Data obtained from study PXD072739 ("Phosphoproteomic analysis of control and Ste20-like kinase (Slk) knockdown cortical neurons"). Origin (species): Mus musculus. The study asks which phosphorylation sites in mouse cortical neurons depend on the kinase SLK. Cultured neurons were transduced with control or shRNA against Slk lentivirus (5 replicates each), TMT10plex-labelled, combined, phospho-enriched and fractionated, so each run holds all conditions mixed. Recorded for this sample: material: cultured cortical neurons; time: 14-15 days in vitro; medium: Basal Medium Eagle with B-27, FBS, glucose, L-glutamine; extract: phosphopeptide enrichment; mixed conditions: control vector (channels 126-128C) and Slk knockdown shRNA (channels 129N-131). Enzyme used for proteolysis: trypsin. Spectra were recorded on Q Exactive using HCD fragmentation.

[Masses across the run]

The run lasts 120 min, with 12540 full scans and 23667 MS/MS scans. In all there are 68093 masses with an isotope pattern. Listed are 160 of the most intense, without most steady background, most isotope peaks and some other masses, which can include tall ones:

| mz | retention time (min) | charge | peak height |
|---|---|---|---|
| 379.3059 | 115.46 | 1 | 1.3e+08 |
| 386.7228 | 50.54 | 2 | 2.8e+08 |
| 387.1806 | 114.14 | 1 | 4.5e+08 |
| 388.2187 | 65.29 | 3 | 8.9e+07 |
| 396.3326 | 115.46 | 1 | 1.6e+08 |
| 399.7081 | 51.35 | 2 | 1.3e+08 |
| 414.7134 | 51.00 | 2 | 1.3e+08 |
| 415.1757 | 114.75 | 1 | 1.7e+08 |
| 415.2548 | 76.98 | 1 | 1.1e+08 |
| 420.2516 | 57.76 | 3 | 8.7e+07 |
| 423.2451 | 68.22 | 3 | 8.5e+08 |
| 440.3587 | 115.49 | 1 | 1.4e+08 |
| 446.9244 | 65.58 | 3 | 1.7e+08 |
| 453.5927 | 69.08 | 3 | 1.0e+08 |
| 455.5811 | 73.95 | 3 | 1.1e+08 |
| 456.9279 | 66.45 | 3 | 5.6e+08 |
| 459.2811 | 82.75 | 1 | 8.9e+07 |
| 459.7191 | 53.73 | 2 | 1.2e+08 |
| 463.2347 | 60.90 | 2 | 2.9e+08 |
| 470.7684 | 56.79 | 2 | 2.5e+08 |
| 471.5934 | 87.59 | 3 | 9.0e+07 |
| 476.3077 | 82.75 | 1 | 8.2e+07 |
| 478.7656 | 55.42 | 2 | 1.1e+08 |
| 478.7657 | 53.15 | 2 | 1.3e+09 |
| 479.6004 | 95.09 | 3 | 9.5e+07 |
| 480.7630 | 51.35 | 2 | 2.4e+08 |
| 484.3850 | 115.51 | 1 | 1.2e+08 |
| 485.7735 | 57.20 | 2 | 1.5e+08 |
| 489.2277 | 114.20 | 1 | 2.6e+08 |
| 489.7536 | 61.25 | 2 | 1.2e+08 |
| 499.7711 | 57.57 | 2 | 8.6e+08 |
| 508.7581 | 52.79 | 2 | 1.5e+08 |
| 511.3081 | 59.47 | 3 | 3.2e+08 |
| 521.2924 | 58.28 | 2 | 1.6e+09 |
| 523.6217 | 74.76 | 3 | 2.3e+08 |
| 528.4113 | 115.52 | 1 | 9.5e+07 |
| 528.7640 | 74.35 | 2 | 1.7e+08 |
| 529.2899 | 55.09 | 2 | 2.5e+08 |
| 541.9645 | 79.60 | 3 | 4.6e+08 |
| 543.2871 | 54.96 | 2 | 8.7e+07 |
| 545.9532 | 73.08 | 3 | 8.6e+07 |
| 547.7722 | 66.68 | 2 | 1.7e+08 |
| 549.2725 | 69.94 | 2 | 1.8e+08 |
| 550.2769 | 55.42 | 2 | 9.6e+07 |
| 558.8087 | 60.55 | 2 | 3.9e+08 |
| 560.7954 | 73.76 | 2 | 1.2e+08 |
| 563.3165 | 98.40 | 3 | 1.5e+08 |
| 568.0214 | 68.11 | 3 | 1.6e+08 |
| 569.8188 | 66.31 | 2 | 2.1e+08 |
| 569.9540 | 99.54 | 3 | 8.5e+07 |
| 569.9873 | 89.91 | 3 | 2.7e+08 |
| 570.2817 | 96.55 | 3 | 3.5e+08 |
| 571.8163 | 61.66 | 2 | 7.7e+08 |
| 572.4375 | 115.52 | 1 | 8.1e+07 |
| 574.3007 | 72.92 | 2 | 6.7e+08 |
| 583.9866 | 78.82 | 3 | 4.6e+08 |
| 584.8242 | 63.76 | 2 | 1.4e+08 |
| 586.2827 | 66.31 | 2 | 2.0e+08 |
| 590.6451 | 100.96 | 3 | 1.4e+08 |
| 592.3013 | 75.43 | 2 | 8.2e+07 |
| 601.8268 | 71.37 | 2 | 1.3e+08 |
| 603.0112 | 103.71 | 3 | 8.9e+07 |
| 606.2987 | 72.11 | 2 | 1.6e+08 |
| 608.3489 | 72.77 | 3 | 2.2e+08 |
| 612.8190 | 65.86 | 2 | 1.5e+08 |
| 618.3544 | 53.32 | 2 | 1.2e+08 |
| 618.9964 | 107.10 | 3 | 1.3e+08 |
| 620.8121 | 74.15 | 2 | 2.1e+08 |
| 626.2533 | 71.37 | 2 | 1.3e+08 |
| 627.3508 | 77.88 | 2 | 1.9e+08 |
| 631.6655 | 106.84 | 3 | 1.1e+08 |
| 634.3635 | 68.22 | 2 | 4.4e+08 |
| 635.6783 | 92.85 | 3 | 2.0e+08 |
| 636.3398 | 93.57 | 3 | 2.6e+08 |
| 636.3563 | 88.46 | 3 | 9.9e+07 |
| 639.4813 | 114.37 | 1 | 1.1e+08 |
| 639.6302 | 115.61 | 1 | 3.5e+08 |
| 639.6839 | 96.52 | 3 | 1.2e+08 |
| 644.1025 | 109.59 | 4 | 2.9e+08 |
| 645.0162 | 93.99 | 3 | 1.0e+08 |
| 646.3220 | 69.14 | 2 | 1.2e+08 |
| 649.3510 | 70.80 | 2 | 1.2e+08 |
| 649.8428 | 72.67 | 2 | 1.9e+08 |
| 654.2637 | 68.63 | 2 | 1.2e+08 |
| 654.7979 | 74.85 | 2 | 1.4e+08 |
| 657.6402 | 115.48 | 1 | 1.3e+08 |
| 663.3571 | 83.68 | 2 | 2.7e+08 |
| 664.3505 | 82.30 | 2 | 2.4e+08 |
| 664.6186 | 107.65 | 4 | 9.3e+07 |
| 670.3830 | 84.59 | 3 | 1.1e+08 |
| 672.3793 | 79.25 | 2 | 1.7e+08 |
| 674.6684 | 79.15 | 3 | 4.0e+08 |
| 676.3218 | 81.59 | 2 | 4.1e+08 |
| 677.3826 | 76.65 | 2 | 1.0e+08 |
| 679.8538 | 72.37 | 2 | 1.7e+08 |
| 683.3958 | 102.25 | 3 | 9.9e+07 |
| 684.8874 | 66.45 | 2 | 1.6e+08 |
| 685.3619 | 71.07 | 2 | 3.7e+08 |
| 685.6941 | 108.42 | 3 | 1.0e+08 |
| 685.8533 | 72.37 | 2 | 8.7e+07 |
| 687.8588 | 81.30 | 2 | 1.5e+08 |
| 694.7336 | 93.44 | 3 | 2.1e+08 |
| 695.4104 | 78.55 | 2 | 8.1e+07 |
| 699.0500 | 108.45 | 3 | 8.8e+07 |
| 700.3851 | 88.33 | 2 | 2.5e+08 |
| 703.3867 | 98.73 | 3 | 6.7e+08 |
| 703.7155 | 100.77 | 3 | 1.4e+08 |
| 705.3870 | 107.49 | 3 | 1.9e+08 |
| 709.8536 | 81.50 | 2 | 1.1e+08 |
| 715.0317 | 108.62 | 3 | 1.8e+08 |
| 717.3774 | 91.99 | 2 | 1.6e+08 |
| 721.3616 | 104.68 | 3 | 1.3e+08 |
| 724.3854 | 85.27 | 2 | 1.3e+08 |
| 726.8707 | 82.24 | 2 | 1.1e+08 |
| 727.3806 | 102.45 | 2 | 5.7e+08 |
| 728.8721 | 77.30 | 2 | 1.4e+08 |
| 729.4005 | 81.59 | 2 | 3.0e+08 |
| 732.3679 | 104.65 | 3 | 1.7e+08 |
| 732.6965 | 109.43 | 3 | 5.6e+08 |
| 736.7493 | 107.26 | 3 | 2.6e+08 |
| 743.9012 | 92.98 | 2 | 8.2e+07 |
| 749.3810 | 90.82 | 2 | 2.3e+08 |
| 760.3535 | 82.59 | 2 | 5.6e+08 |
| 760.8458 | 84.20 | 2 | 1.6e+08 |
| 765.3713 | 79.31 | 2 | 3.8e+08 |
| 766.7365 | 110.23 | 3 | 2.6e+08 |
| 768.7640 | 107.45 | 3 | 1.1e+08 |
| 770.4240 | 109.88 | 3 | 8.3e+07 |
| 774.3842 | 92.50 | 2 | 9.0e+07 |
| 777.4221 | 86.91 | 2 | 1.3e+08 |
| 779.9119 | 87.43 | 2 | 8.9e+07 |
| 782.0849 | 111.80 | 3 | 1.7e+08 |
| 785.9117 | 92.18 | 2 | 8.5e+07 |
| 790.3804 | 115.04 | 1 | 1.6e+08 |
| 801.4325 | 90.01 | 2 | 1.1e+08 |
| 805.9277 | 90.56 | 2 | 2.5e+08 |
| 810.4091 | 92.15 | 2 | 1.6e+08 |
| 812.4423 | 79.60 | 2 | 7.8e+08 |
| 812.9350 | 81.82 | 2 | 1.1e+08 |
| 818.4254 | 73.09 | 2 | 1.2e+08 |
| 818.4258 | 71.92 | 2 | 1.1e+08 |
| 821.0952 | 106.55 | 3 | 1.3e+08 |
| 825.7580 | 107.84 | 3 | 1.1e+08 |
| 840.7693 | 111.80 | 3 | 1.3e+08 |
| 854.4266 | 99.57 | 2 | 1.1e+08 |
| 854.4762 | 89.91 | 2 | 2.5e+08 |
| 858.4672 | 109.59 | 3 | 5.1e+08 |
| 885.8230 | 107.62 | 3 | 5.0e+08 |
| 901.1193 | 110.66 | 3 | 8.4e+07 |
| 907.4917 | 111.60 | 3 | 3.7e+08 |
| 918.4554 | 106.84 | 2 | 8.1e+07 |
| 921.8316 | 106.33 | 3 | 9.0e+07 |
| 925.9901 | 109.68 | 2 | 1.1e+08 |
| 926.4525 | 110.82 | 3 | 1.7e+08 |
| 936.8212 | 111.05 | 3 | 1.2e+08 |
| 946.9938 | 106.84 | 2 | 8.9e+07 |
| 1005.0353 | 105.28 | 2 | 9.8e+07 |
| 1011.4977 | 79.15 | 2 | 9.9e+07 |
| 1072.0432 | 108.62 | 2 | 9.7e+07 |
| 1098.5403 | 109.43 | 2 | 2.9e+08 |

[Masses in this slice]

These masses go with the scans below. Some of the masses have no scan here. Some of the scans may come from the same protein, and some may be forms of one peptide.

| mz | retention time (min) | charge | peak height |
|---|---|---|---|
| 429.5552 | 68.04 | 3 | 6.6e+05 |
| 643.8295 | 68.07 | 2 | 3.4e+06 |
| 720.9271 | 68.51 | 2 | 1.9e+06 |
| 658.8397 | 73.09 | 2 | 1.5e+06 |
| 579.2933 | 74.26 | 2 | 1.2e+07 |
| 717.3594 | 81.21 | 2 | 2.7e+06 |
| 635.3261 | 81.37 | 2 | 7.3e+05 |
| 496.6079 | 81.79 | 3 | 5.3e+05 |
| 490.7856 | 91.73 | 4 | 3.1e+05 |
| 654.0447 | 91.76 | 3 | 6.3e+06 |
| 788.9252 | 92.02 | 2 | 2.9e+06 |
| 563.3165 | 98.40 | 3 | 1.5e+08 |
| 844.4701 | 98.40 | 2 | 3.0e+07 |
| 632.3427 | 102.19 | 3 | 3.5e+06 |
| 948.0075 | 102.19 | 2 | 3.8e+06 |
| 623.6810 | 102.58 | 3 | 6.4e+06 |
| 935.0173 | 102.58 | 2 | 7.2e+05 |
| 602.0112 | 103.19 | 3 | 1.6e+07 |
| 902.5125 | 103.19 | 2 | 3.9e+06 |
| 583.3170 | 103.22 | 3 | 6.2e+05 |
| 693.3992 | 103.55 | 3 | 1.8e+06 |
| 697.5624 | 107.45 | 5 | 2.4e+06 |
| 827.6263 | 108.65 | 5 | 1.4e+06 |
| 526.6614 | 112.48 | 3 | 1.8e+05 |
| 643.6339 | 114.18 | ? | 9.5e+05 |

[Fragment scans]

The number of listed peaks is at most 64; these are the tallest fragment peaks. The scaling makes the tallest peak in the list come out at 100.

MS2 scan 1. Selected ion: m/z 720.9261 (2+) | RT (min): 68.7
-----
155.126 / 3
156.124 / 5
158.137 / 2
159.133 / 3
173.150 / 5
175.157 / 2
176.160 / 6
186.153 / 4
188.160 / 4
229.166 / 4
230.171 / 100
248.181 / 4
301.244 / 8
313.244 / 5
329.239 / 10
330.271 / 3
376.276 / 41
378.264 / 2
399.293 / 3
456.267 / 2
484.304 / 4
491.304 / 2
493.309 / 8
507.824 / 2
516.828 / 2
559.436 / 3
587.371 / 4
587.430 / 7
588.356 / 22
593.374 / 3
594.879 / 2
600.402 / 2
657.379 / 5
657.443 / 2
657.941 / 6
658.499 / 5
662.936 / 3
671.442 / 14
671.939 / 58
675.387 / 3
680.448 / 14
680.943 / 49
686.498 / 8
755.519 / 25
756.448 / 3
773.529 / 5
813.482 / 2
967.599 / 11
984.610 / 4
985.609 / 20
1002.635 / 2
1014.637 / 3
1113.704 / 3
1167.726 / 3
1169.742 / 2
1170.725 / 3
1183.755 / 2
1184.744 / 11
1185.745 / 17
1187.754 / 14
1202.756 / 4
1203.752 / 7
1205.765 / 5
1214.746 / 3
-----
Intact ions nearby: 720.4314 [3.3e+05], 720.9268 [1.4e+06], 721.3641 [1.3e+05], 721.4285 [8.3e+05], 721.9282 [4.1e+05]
Best match: not identified

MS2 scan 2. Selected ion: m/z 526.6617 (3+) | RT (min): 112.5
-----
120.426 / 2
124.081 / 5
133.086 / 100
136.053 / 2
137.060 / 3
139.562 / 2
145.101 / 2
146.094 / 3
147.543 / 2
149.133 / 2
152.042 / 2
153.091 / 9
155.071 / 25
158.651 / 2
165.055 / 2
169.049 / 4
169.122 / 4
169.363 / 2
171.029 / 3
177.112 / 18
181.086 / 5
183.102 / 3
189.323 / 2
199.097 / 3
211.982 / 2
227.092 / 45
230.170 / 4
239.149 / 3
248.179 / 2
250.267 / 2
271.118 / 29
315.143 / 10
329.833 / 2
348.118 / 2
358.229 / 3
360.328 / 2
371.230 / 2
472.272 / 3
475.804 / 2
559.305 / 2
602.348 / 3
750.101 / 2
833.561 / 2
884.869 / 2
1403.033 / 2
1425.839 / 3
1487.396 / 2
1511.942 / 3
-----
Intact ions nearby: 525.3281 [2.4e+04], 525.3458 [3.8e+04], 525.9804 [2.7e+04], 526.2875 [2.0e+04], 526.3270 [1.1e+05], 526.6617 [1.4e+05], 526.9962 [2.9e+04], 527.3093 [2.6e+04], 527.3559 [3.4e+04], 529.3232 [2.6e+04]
Best match: no peptide assigned

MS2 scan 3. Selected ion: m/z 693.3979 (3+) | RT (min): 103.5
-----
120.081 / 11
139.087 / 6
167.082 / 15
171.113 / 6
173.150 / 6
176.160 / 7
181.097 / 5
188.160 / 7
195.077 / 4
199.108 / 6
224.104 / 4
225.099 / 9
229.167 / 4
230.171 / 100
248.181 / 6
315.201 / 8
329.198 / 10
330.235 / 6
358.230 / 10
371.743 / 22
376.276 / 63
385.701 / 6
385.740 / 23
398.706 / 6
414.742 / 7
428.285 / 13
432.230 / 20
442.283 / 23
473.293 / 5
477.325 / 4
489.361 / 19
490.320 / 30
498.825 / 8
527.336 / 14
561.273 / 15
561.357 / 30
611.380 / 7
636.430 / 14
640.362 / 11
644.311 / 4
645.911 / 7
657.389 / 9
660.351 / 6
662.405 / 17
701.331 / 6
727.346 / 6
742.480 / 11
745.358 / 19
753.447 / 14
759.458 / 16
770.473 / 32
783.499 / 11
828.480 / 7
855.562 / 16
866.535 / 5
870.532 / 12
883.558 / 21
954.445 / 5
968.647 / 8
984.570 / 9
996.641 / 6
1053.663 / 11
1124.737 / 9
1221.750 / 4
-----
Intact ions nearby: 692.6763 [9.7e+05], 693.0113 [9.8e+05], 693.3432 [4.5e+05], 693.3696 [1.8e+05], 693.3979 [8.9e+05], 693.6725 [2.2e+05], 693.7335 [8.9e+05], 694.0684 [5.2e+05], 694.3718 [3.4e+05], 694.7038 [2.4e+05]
Best match: (tmt)-REAALILGVS(ph)PTANK(tmt) [confident, 99%]
Fragment annotation: 376.276 is y1; 490.320 is y2; 561.357 is y3; 662.405 is y4; 759.458 is y5; 657.389 is b4; 329.198 is b4(2+); 770.473 is b5; 385.740 is b5(2+); 883.558 is b6; 442.283 is b6(2+); 996.641 is b7; 498.825 is b7(2+); 1053.663 is b8; 527.336 is b8(2+); 473.293 is y2-NH3; 828.480 is y6-H3PO4; 414.742 is y6-H3PO4(2+); 984.570 is y8-H3PO4; 640.362 is b4-NH3; 753.447 is b5-NH3; 866.535 is b6-NH3; 1221.750 is b10-H3PO4; 611.380 is b10-H3PO4(2+); 742.480 is a5; 855.562 is a6; 968.647 is a7; 171.113 is int LG; 181.097 is int PT-H2O; 199.108 is int PT; 230.171 is whole tag

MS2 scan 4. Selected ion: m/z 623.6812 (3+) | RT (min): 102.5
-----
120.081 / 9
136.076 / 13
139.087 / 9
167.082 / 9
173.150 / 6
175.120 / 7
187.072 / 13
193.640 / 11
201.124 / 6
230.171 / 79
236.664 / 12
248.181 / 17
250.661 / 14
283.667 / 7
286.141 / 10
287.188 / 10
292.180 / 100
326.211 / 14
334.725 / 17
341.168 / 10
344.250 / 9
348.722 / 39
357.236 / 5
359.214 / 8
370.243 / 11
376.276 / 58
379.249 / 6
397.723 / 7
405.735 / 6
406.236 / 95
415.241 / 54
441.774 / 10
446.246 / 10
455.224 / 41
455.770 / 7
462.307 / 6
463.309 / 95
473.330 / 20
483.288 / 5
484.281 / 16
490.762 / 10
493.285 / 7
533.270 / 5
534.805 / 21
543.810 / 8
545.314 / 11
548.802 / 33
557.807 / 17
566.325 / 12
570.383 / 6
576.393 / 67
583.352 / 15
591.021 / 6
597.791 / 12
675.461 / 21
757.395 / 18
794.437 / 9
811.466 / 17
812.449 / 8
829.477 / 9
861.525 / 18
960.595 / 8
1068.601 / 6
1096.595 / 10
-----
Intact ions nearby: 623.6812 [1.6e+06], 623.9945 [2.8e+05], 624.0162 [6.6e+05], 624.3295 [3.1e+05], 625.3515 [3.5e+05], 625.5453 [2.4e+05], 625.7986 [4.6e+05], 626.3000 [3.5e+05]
Best match: (tmt)-RNT(ph)LDVGEVLSK(tmt) [confident, 99%]
Fragment annotation: 376.276 is y1; 463.309 is y2; 576.393 is y3; 675.461 is y4; 861.525 is y6; 960.595 is y7; 193.640 is b1(2+); 250.661 is b2(2+); 341.168 is b3(2+); 455.224 is b5(2+); 533.270 is b7(2+); 597.791 is b8(2+); 483.288 is b2-NH3; 583.352 is b3-H3PO4; 292.180 is b3-H3PO4(2+); 348.722 is b4-H3PO4(2+); 811.466 is b5-H3PO4; 406.236 is b5-H3PO4(2+); 455.770 is b6-H3PO4(2+); 484.281 is b7-H3PO4(2+); 1096.595 is b8-H3PO4; 548.802 is b8-H3PO4(2+); 591.021 is precursor-H3PO4(3+); 187.072 is int GE; 201.124 is int LS; 286.141 is int VGE; 230.171 is whole tag

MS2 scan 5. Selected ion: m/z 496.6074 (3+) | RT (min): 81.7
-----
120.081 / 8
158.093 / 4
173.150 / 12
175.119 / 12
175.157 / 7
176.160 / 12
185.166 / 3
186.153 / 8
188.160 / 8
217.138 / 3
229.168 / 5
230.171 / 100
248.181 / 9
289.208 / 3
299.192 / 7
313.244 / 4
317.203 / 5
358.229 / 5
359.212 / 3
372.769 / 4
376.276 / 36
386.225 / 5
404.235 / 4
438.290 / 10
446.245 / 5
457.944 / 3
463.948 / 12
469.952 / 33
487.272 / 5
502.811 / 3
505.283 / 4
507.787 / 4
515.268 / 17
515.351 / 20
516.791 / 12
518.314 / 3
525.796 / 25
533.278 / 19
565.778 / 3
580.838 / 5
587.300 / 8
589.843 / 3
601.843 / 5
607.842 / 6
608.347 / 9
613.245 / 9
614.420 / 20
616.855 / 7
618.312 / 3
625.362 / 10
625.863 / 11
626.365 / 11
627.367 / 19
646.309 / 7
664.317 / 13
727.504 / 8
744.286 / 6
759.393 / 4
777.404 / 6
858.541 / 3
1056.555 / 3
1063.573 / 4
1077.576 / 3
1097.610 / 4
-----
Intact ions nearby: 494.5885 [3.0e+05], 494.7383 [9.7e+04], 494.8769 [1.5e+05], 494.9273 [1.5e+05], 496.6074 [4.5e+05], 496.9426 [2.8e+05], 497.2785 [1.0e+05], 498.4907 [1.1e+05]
Best match: (tmt)-SS(ph)EMLVRK(tmt) [probable, 90%] / (tmt)-S(ph)SEMLVRK(tmt) [unlikely, 10%]
Too few site-determining ions to place the modification firmly.
Fragment annotation, taking the likeliest candidate: 376.276 is y1; 372.769 is y4(2+); 438.290 is y5(2+); 502.811 is y6(2+); 317.203 is b1; 613.245 is b3; 744.286 is b4; 515.351 is y2-NH3; 614.420 is y3-NH3; 727.504 is y4-NH3; 858.541 is y5-NH3; 386.225 is b2-H3PO4; 515.268 is b3-H3PO4; 646.309 is b4-H3PO4; 759.393 is b5-H3PO4; 507.787 is b7-H3PO4(2+); 289.208 is a1; 463.948 is precursor-H3PO4(3+); 230.171 is whole tag

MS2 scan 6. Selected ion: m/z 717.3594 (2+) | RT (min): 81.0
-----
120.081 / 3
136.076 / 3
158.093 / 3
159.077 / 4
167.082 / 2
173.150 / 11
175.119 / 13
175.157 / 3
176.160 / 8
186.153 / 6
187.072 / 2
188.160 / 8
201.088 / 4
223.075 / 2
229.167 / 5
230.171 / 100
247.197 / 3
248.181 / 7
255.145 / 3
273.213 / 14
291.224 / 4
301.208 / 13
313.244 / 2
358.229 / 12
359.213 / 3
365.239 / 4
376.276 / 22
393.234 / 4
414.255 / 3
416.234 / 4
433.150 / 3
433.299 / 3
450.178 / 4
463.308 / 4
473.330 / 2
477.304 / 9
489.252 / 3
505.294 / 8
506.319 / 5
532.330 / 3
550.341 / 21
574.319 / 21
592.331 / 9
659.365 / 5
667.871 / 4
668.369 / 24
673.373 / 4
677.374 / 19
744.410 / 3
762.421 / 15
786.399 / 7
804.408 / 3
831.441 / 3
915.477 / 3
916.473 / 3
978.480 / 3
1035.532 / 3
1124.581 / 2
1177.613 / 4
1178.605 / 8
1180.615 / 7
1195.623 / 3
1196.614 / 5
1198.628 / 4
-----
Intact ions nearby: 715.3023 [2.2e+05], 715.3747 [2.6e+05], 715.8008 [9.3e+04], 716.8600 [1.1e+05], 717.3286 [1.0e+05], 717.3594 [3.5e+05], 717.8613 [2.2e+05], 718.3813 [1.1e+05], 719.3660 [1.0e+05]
Best match: (tmt)-AGFS(ph)PDSSK(tmt) [confident, 99%]
Fragment annotation: 376.276 is y1; 463.308 is y2; 550.341 is y3; 762.421 is y5; 301.208 is b1; 358.229 is b2; 505.294 is b3; 532.330 is y3-H2O; 744.410 is y5-H2O; 831.441 is y6-H3PO4; 1035.532 is y8-H3PO4; 574.319 is b4-H3PO4; 786.399 is b6-H3PO4; 273.213 is a1; 477.304 is a3; 668.369 is precursor-H3PO4(2+); 120.081 is imm. F; 230.171 is whole tag

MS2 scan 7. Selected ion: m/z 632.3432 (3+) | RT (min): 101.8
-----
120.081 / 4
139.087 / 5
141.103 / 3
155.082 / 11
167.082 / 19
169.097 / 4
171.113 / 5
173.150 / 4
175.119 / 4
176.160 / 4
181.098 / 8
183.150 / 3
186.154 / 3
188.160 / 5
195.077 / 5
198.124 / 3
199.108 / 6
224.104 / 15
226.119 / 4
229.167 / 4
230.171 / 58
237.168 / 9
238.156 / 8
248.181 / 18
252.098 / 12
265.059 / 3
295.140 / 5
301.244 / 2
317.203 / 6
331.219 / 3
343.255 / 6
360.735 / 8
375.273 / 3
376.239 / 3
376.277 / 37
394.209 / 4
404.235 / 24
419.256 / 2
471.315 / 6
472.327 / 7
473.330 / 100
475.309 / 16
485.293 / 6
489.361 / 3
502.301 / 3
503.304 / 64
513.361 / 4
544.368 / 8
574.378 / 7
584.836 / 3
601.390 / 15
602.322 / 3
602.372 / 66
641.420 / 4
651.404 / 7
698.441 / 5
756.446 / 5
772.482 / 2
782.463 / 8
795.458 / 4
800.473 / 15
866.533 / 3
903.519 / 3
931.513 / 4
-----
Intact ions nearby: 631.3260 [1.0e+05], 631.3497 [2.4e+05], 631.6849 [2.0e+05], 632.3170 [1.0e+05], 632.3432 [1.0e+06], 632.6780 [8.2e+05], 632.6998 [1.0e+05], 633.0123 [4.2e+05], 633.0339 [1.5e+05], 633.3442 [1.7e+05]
Best match: (tmt)-SSVVPTMVS(ph)PGAPK(tmt) [confident, 99%]
Fragment annotation: 376.277 is y1; 473.330 is y2; 237.168 is y2(2+); 544.368 is y3; 601.390 is y4; 698.441 is y5; 317.203 is b1; 404.235 is b2; 503.304 is b3; 602.372 is b4; 800.473 is b6; 931.513 is b7; 866.533 is y7-H3PO4; 485.293 is b3-H2O; 782.463 is b6-H2O; 376.239 is a2; 475.309 is a3; 574.378 is a4; 772.482 is a6; 903.519 is a7; 141.103 is int AP-CO; 155.082 is int PG; 169.097 is int AP; 171.113 is int PT-CO; 181.098 is int PT-H2O; 199.108 is int PT; 226.119 is int PGA; 265.059 is int S(ph)P; 230.171 is whole tag

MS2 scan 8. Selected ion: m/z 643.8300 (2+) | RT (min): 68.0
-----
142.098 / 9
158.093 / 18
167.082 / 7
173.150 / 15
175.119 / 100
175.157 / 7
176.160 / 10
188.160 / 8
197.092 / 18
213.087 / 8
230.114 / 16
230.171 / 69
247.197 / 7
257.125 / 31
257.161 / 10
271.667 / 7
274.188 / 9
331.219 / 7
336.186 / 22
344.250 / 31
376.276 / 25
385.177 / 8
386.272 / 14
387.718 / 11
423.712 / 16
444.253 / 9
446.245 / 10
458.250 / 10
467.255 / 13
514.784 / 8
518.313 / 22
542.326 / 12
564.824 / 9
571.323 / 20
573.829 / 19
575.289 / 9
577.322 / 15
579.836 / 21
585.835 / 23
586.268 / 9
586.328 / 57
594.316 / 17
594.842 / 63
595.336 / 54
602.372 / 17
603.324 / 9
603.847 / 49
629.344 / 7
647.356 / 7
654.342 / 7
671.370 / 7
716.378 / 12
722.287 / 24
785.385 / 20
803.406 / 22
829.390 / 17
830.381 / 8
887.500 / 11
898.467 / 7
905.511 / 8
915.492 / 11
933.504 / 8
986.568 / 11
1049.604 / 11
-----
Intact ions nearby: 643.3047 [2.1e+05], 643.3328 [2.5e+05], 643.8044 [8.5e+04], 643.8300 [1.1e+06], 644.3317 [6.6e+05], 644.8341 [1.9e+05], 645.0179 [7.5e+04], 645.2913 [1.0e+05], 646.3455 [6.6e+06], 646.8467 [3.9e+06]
Best match: (tmt)-RSS(ph)EMLVR [probable, 90%] / (tmt)-RS(ph)SEMLVR [unlikely, 5%]
Too few site-determining ions to place the modification firmly.
Fragment annotation, taking the likeliest candidate: 175.119 is y1; 274.188 is y2; 518.313 is y4; 647.356 is y5; 386.272 is b1; 385.177 is b4(2+); 158.093 is y1-NH3; 257.161 is y2-NH3; 629.344 is y5-H2O; 716.378 is y6-H3PO4; 803.406 is y7-H3PO4; 542.326 is b3-H3PO4; 671.370 is b4-H3PO4; 336.186 is b4-H3PO4(2+); 915.492 is b6-H3PO4; 458.250 is b6-H3PO4(2+); 594.842 is precursor-H3PO4(2+); 230.171 is whole tag

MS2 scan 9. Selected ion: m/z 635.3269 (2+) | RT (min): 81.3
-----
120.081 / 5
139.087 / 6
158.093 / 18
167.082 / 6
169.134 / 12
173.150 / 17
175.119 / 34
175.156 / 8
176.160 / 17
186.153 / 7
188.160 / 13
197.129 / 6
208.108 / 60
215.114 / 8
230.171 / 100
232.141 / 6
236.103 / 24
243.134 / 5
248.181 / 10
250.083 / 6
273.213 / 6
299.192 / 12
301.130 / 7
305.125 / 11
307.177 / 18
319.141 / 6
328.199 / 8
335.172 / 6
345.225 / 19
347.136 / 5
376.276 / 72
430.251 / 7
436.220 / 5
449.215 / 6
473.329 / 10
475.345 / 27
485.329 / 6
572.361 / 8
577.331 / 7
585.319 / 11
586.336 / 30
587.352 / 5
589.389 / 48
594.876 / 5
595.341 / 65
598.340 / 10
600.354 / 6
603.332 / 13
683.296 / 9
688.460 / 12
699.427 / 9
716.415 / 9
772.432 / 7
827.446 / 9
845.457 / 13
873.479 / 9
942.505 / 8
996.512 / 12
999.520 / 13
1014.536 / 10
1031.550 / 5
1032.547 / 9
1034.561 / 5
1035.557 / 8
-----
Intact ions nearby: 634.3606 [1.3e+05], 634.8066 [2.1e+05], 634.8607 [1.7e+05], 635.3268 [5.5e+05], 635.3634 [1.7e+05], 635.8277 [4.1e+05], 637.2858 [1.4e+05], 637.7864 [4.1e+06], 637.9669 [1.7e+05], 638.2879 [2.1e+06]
Best match: (tmt)-S(ph)TGQLELGR [confident, 98%]
Fragment annotation: 175.119 is y1; 232.141 is y2; 345.225 is y3; 587.352 is y5; 772.432 is y7; 873.479 is y8; 683.296 is b4; 158.093 is y1-NH3; 215.114 is y2-NH3; 328.199 is y3-NH3; 585.319 is b4-H3PO4; 827.446 is b6-H3PO4; 586.336 is precursor-H3PO4(2+); 230.171 is whole tag

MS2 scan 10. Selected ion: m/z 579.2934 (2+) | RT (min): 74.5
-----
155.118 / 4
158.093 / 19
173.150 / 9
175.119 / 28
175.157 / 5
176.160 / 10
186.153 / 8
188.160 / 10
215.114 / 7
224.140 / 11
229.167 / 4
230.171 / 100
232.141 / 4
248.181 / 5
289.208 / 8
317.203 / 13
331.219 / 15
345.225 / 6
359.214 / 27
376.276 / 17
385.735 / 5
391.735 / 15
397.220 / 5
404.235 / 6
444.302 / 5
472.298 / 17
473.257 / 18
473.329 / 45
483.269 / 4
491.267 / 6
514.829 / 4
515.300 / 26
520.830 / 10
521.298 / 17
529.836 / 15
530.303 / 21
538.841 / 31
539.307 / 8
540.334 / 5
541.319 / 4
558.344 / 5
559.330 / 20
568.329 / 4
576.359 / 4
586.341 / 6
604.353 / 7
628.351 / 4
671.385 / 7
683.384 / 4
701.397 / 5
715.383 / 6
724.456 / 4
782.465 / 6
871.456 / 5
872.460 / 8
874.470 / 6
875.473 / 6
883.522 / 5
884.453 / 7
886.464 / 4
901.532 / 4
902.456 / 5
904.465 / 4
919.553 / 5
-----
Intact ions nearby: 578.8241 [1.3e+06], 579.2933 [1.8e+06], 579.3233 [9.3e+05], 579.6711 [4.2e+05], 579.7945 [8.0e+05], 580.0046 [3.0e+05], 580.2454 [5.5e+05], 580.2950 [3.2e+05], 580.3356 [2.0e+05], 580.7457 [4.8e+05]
Best match: (tmt)-EISS(ph)SLGR [possible, 50%] / (tmt)-EISSS(ph)LGR [possible, 40%] / (tmt)-EIS(ph)SSLGR [unlikely, 5%]
Too few site-determining ions to place the modification firmly.
Fragment annotation, taking the likeliest candidate: 175.119 is y1; 232.141 is y2; 345.225 is y3; 359.214 is b1; 472.298 is b2; 559.330 is b3; 158.093 is y1-NH3; 215.114 is y2-NH3; 701.397 is y7-H3PO4; 541.319 is b3-H2O; 628.351 is b4-H3PO4; 715.383 is b5-H3PO4; 331.219 is a1; 444.302 is a2; 530.303 is precursor-H3PO4(2+); 230.171 is whole tag

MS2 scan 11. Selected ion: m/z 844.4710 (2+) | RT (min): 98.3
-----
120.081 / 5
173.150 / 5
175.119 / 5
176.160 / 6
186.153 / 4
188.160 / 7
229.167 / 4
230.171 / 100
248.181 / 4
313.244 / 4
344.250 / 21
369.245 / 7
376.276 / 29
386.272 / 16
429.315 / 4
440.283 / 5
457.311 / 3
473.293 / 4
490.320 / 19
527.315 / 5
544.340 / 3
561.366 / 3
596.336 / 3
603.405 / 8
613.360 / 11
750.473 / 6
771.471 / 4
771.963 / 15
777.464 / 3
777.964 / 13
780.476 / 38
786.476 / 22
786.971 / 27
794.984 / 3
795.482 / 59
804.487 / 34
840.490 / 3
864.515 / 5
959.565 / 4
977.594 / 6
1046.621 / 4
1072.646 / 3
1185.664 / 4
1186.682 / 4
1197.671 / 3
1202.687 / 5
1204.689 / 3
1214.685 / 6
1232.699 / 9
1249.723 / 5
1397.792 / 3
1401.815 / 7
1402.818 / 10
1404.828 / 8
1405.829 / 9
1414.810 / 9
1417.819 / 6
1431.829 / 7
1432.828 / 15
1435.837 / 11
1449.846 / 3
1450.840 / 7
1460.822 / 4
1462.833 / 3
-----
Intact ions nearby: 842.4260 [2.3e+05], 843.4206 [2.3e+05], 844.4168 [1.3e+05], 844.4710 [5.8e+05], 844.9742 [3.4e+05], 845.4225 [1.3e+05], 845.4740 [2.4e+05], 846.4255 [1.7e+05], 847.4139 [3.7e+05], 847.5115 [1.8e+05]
Best match: (tmt)-RASS(ph)LNFLNK(tmt) [confident, 99%]
Fragment annotation: 376.276 is y1; 490.320 is y2; 603.405 is y3; 750.473 is y4; 864.515 is y5; 977.594 is y6; 386.272 is b1; 457.311 is b2; 544.340 is b3; 473.293 is y2-NH3; 1046.621 is y7-H3PO4; 1204.689 is y9-H3PO4; 440.283 is b2-NH3; 527.315 is b3-NH3; 613.360 is b4-H3PO4; 840.490 is b6-H3PO4; 1214.685 is b9-H3PO4; 429.315 is a2; 795.482 is precursor-H3PO4(2+); 120.081 is imm. F; 230.171 is whole tag

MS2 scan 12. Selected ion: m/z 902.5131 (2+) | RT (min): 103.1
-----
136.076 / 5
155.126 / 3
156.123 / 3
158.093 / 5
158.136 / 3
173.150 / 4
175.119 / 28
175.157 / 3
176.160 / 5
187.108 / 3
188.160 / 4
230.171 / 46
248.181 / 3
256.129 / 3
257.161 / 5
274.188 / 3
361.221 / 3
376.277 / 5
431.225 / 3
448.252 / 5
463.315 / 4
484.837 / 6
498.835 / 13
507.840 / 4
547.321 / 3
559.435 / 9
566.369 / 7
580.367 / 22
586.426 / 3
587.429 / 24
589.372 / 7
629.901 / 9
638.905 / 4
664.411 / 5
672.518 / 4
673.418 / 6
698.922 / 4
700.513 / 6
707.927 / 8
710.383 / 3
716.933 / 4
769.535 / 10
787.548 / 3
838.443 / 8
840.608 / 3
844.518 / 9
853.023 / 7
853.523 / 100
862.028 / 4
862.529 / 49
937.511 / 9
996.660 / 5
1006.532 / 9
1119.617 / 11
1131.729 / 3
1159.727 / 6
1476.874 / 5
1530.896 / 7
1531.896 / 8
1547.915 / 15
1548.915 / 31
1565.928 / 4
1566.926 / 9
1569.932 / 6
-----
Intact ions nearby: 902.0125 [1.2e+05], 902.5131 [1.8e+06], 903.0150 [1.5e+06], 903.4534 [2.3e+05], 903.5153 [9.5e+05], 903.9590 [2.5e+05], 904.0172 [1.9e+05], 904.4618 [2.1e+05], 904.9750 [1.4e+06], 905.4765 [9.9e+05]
Best match: (tmt)-K(tmt)LS(ph)VGAYVSSVR [confident, 99%]
Fragment annotation: 175.119 is y1; 274.188 is y2; 361.221 is y3; 448.252 is y4; 547.321 is y5; 710.383 is y6; 838.443 is y8; 937.511 is y9; 587.429 is b1; 700.513 is b2; 158.093 is y1-NH3; 257.161 is y2-NH3; 431.225 is y4-NH3; 1006.532 is y10-H3PO4; 1119.617 is y11-H3PO4; 769.535 is b3-H3PO4; 996.660 is b6-H3PO4; 498.835 is b6-H3PO4(2+); 1159.727 is b7-H3PO4; 580.367 is b7-H3PO4(2+); 629.901 is b8-H3PO4(2+); 673.418 is b9-H3PO4(2+); 716.933 is b10-H3PO4(2+); 559.435 is a1; 672.518 is a2; 853.523 is precursor-H3PO4(2+); 187.108 is int VS; 136.076 is imm. Y; 230.171 is whole tag

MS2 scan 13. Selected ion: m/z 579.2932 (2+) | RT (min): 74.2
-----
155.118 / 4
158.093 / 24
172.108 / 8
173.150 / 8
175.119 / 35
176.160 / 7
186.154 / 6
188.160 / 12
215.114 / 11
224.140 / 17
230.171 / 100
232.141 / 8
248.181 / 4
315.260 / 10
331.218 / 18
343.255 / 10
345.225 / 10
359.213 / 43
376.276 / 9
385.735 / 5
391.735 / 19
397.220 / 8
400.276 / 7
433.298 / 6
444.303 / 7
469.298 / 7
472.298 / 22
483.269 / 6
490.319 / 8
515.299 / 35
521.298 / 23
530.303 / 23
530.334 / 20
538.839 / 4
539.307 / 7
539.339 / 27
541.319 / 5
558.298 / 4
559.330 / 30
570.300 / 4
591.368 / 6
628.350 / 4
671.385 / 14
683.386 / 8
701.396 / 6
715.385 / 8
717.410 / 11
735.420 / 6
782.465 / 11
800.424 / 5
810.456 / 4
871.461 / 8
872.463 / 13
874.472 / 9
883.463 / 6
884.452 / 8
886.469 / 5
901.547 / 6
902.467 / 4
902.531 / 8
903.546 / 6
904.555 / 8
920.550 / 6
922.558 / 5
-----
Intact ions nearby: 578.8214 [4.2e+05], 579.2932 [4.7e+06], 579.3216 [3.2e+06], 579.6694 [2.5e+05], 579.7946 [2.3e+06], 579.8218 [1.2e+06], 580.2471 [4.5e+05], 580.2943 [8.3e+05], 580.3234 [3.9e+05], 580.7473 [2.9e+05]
Best match: (tmt)-EISS(ph)SLGR [possible, 50%] / (tmt)-EISSS(ph)LGR [possible, 40%] / (tmt)-EIS(ph)SSLGR [unlikely, 10%]
Too few site-determining ions to place the modification firmly.
Fragment annotation, taking the likeliest candidate: 175.119 is y1; 232.141 is y2; 345.225 is y3; 359.213 is b1; 472.298 is b2; 559.330 is b3; 158.093 is y1-NH3; 215.114 is y2-NH3; 701.396 is y7-H3PO4; 541.319 is b3-H2O; 628.350 is b4-H3PO4; 715.385 is b5-H3PO4; 331.218 is a1; 444.303 is a2; 530.303 is precursor-H3PO4(2+); 230.171 is whole tag

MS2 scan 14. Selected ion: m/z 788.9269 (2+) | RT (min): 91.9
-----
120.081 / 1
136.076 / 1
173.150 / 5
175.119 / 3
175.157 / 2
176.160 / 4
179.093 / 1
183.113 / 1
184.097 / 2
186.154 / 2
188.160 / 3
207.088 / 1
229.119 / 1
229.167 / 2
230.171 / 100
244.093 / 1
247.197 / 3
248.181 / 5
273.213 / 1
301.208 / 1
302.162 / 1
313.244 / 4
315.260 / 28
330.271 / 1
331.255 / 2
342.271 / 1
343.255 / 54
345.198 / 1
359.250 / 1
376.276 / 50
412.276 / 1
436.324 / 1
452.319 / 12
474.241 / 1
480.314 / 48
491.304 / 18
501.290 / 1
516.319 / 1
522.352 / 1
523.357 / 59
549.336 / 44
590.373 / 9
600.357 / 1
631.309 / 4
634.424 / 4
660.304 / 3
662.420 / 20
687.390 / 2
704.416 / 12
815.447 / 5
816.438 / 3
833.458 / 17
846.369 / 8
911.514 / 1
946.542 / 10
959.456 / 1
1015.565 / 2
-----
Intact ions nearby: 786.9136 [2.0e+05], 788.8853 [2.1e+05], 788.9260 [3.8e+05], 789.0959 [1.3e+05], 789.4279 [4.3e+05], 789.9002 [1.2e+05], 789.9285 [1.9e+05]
Best match: unidentified

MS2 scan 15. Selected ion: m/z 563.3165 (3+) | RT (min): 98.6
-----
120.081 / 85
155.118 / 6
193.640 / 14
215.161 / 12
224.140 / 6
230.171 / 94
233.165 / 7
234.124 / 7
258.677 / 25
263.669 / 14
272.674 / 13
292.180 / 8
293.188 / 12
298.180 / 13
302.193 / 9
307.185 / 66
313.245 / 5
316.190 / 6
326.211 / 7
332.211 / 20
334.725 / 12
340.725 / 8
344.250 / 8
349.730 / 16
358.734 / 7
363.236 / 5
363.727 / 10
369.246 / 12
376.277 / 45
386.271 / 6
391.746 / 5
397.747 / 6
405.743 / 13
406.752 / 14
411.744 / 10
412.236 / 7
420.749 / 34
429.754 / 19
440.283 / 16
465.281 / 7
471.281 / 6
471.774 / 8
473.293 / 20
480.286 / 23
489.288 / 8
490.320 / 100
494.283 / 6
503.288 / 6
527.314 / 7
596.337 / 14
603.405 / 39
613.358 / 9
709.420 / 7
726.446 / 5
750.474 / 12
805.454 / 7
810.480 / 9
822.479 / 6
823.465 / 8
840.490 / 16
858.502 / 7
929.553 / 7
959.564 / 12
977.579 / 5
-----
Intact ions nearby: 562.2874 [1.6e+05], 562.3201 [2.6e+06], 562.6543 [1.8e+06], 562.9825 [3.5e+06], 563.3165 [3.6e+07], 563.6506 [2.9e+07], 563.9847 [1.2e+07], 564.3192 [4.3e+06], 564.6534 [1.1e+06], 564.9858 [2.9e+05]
Same neutral mass as scan 11, in a different charge state and at about the same time. The peaks in common include that scan's b1, y1, y2, y3 and y4.
Best match: (tmt)-RASS(ph)LNFLNK(tmt) [likely, 70%] / (tmt)-RAS(ph)SLNFLNK(tmt) [unlikely, 30%]
Too few site-determining ions to place the modification firmly.
Fragment annotation, taking the likeliest candidate: 376.277 is y1; 490.320 is y2; 603.405 is y3; 750.474 is y4; 386.271 is b1; 193.640 is b1(2+); 272.674 is b3(2+); 473.293 is y2-NH3; 440.283 is b2-NH3; 527.314 is b3-NH3; 263.669 is b3-H2O(2+); 613.358 is b4-H3PO4; 307.185 is b4-H3PO4(2+); 726.446 is b5-H3PO4; 363.727 is b5-H3PO4(2+); 840.490 is b6-H3PO4; 420.749 is b6-H3PO4(2+); 494.283 is b7-H3PO4(2+); 120.081 is imm. F; 230.171 is whole tag

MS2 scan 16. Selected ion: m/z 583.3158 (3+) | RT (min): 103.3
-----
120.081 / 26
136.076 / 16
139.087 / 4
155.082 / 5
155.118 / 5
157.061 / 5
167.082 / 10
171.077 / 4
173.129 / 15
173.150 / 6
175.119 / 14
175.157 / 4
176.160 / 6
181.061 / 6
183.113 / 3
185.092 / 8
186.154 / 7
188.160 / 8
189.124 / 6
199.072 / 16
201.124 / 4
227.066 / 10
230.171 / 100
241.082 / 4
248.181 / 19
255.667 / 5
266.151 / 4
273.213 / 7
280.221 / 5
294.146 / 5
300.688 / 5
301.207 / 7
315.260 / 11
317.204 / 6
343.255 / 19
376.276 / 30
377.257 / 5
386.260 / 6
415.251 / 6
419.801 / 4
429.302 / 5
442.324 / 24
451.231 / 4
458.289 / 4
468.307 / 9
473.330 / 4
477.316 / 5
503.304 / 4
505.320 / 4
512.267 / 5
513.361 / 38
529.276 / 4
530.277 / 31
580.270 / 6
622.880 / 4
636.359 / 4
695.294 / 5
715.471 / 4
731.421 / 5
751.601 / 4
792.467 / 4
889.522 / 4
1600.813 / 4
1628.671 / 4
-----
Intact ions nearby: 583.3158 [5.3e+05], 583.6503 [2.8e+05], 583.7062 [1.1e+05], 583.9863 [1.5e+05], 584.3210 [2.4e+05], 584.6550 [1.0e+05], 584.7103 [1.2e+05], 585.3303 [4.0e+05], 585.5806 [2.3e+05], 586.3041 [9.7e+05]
Best match: no peptide assigned

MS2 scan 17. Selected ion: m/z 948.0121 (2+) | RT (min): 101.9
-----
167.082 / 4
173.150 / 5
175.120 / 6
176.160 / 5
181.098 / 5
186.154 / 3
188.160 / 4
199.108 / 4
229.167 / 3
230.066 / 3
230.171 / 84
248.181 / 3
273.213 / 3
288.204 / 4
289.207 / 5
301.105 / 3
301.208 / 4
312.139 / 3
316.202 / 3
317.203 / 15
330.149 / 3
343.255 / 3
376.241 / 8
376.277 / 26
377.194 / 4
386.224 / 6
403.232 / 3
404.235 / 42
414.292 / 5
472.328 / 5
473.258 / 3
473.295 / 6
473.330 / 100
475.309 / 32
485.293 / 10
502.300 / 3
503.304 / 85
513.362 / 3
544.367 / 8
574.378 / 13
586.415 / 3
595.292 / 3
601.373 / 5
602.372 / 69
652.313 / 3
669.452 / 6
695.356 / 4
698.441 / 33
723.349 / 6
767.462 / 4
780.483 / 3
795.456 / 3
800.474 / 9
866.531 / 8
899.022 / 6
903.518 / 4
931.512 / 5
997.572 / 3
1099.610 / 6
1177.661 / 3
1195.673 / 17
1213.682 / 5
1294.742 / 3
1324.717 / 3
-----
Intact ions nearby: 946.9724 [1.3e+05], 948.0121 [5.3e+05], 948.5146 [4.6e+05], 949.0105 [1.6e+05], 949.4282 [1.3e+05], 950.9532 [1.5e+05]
The same neutral mass as scan 7, at another charge and at about the same time. Shared peaks include scan 7's b3, b4, b6, b7, y1, y2, y3 and y5.
Best match: (tmt)-SSVVPTMVS(ph)PGAPK(tmt) [confident, 99%]
Fragment annotation: 376.277 is y1; 473.330 is y2; 544.367 is y3; 698.441 is y5; 317.203 is b1; 404.235 is b2; 503.304 is b3; 602.372 is b4; 800.474 is b6; 931.512 is b7; 767.462 is y6-H3PO4; 866.531 is y7-H3PO4; 997.572 is y8-H3PO4; 1195.673 is y10-H3PO4; 1294.742 is y11-H3PO4; 386.224 is b2-H2O; 485.293 is b3-H2O; 1099.610 is b9-H3PO4; 1324.717 is b12-H3PO4; 289.207 is a1; 376.241 is a2; 475.309 is a3; 574.378 is a4; 903.518 is a7; 899.022 is precursor-H3PO4(2+); 181.098 is int PT-H2O; 199.108 is int PT; 312.139 is int PTM-H2O; 330.149 is int PTM; 230.171 is whole tag

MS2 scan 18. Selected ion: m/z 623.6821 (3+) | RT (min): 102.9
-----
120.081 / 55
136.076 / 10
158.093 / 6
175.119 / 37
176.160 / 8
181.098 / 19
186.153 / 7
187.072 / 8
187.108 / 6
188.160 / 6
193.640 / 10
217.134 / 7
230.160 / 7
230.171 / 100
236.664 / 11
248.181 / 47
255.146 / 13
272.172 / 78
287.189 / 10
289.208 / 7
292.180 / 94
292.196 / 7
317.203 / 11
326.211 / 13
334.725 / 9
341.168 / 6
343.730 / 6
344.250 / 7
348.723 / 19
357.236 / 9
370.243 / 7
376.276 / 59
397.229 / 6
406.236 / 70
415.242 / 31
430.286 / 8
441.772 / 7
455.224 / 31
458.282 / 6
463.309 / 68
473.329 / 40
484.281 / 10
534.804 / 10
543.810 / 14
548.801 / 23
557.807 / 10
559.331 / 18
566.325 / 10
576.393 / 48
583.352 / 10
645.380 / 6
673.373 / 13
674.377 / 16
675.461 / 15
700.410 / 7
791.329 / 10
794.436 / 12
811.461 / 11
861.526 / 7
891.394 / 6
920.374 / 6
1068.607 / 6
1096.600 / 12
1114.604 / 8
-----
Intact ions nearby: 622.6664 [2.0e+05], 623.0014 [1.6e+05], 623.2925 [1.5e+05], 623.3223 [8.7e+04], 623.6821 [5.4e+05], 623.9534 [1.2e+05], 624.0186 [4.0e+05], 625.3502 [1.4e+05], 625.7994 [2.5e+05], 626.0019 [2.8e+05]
The same precursor as scan 4 and at about the same time. The peaks in common include scan 4's b1(2+), b3(2+), b5(2+), y1, y2, y3, y4 and y6.
Best match: (tmt)-RNT(ph)LDVGEVLSK(tmt) [confident, 99%]
Fragment annotation: 376.276 is y1; 463.309 is y2; 576.393 is y3; 675.461 is y4; 861.526 is y6; 193.640 is b1(2+); 341.168 is b3(2+); 455.224 is b5(2+); 583.352 is b3-H3PO4; 292.180 is b3-H3PO4(2+); 348.723 is b4-H3PO4(2+); 811.461 is b5-H3PO4; 406.236 is b5-H3PO4(2+); 484.281 is b7-H3PO4(2+); 1096.600 is b8-H3PO4; 548.801 is b8-H3PO4(2+); 230.171 is whole tag

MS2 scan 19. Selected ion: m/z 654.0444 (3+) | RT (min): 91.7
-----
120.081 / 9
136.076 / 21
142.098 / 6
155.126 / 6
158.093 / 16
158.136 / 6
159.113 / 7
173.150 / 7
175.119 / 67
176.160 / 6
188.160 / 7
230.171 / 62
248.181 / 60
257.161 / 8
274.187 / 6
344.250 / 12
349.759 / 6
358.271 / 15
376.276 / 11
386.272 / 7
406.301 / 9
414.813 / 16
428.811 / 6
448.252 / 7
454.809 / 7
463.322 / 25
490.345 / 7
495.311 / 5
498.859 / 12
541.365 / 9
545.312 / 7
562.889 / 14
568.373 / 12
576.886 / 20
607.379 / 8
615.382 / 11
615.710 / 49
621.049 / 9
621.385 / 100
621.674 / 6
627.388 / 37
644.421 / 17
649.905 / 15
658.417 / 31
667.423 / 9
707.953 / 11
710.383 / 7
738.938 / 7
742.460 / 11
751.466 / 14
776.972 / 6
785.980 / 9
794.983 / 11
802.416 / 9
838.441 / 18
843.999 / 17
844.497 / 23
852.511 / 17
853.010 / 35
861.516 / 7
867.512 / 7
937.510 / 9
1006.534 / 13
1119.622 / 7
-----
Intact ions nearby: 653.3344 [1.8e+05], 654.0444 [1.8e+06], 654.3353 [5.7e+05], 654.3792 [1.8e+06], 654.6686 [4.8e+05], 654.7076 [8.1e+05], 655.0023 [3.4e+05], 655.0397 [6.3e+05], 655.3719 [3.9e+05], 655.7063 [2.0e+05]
Against scan 12, this peptide measures about 156.10 Da heavier. The peaks in common include that scan's y1, y2, y4, y6, y8 and y9.
Best match: (tmt)-RK(tmt)LS(ph)VGAYVSSVR [confident, 99%]
Fragment annotation: 175.119 is y1; 274.187 is y2; 448.252 is y4; 710.383 is y6; 838.441 is y8; 937.510 is y9; 386.272 is b1; 428.811 is b3(2+); 158.093 is y1-NH3; 257.161 is y2-NH3; 1006.534 is y10-H3PO4; 1119.622 is y11-H3PO4; 738.938 is y12-H3PO4(2+); 463.322 is b4-H3PO4(2+); 541.365 is b6-H3PO4(2+); 576.886 is b7-H3PO4(2+); 658.417 is b8-H3PO4(2+); 707.953 is b9-H3PO4(2+); 751.466 is b10-H3PO4(2+); 794.983 is b11-H3PO4(2+); 621.385 is precursor-H3PO4(3+); 136.076 is imm. Y; 230.171 is whole tag

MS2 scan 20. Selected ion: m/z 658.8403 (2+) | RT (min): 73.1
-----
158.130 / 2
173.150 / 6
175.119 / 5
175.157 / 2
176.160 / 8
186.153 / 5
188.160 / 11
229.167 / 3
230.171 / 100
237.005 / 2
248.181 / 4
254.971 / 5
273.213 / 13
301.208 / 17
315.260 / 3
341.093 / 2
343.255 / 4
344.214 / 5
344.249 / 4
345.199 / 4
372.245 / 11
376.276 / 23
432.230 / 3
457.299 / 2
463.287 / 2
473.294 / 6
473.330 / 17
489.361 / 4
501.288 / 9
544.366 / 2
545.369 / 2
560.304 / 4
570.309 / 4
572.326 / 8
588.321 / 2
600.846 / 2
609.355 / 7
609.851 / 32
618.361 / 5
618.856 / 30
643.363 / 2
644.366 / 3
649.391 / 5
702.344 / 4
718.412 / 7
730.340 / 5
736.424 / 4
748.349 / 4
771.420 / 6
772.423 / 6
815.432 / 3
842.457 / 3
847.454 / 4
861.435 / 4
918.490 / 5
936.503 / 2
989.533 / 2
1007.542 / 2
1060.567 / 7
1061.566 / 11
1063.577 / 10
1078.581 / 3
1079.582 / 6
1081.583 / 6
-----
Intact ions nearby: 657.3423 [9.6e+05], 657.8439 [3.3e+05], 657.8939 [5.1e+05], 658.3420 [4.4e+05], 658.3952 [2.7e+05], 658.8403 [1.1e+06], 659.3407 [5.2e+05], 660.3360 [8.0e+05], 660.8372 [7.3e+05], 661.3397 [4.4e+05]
Best match: (tmt)-AAES(ph)C(cam)IK(tmt) [confident, 99%]
Fragment annotation: 376.276 is y1; 489.361 is y2; 649.391 is y3; 301.208 is b1; 372.245 is b2; 501.288 is b3; 718.412 is y4-H3PO4; 847.454 is y5-H3PO4; 918.490 is y6-H3PO4; 570.309 is b4-H3PO4; 730.340 is b5-H3PO4; 273.213 is a1; 344.249 is a2; 473.294 is a3; 609.851 is precursor-H3PO4(2+); 230.171 is whole tag
Probable co-eluting peptide: (tmt)-LNDAQAPK(tmt) [z=2] - 457.299 is b2; 473.330 is y2; 544.366 is y3; 572.326 is b3; 643.363 is b4; 771.420 is b5; 842.457 is b6

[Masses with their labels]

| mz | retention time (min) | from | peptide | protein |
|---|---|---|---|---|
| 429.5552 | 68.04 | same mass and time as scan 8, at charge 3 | (tmt)-RSS(ph)EMLVR (site uncertain) | Klc2 |
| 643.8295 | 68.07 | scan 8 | (tmt)-RSS(ph)EMLVR (site uncertain) | Klc2 |
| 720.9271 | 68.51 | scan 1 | unlabelled | - |
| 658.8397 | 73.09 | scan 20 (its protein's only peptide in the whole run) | (tmt)-AAES(ph)C(cam)IK(tmt) | Cnr1 (rests on one peptide) |
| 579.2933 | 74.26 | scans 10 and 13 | (tmt)-EISS(ph)SLGR (site uncertain) | Akap6 |
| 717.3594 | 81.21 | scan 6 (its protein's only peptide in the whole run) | (tmt)-AGFS(ph)PDSSK(tmt) | Med26 (rests on one peptide) |
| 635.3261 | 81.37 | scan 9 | (tmt)-S(ph)TGQLELGR | Agap1 |
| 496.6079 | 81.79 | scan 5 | (tmt)-SS(ph)EMLVRK(tmt) (site uncertain) | Klc2 |
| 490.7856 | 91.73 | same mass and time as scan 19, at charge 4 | (tmt)-RK(tmt)LS(ph)VGAYVSSVR | Sec23ip |
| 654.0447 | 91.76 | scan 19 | (tmt)-RK(tmt)LS(ph)VGAYVSSVR | Sec23ip |
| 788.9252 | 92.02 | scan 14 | unlabelled | - |
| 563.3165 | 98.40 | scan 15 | (tmt)-RASS(ph)LNFLNK(tmt) (site uncertain) | Klc2 |
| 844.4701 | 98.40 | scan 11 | (tmt)-RASS(ph)LNFLNK(tmt) | Klc2 |
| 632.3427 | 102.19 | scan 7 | (tmt)-SSVVPTMVS(ph)PGAPK(tmt) | Akap6 |
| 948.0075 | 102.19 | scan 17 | (tmt)-SSVVPTMVS(ph)PGAPK(tmt) | Akap6 |
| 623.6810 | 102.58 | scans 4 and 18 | (tmt)-RNT(ph)LDVGEVLSK(tmt) | Agap1 |
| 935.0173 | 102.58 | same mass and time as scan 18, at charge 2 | (tmt)-RNT(ph)LDVGEVLSK(tmt) | Agap1 |
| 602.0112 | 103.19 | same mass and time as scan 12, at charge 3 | (tmt)-K(tmt)LS(ph)VGAYVSSVR | Sec23ip |
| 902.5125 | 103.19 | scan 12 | (tmt)-K(tmt)LS(ph)VGAYVSSVR | Sec23ip |
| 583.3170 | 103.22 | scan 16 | unlabelled | - |
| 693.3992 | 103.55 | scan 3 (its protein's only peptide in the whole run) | (tmt)-REAALILGVS(ph)PTANK(tmt) | Dnajc19 (rests on one peptide) |
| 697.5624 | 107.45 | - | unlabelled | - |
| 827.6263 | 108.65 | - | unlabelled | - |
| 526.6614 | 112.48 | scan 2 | unlabelled | - |
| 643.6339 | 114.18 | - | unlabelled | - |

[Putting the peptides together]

- Scans 4, 9 and 18: 2 peptides of Arf-GAP with GTPase, ANK repeat and PH domain-containing protein 1 (Agap1, E9Q3K3). These scans cover residues 92-100 and 194-205 of its 1056 residues.
- Scans 5, 8, 11 and 15: 3 peptides of Kinesin light chain 2 (Klc2, O88448). These scans cover residues 549-557 and 572-581 of its 599 residues.
- Scans 7, 10, 13 and 17: 2 peptides of A-kinase anchor protein 6 (Akap6, Q2VEB4). These scans cover residues 476-483 and 525-538 of its 2308 residues.
- Scans 12 and 19: 2 peptides of SEC23-interacting protein (Sec23ip, Q6NZC7). These scans cover residues 745-757 of its 998 residues.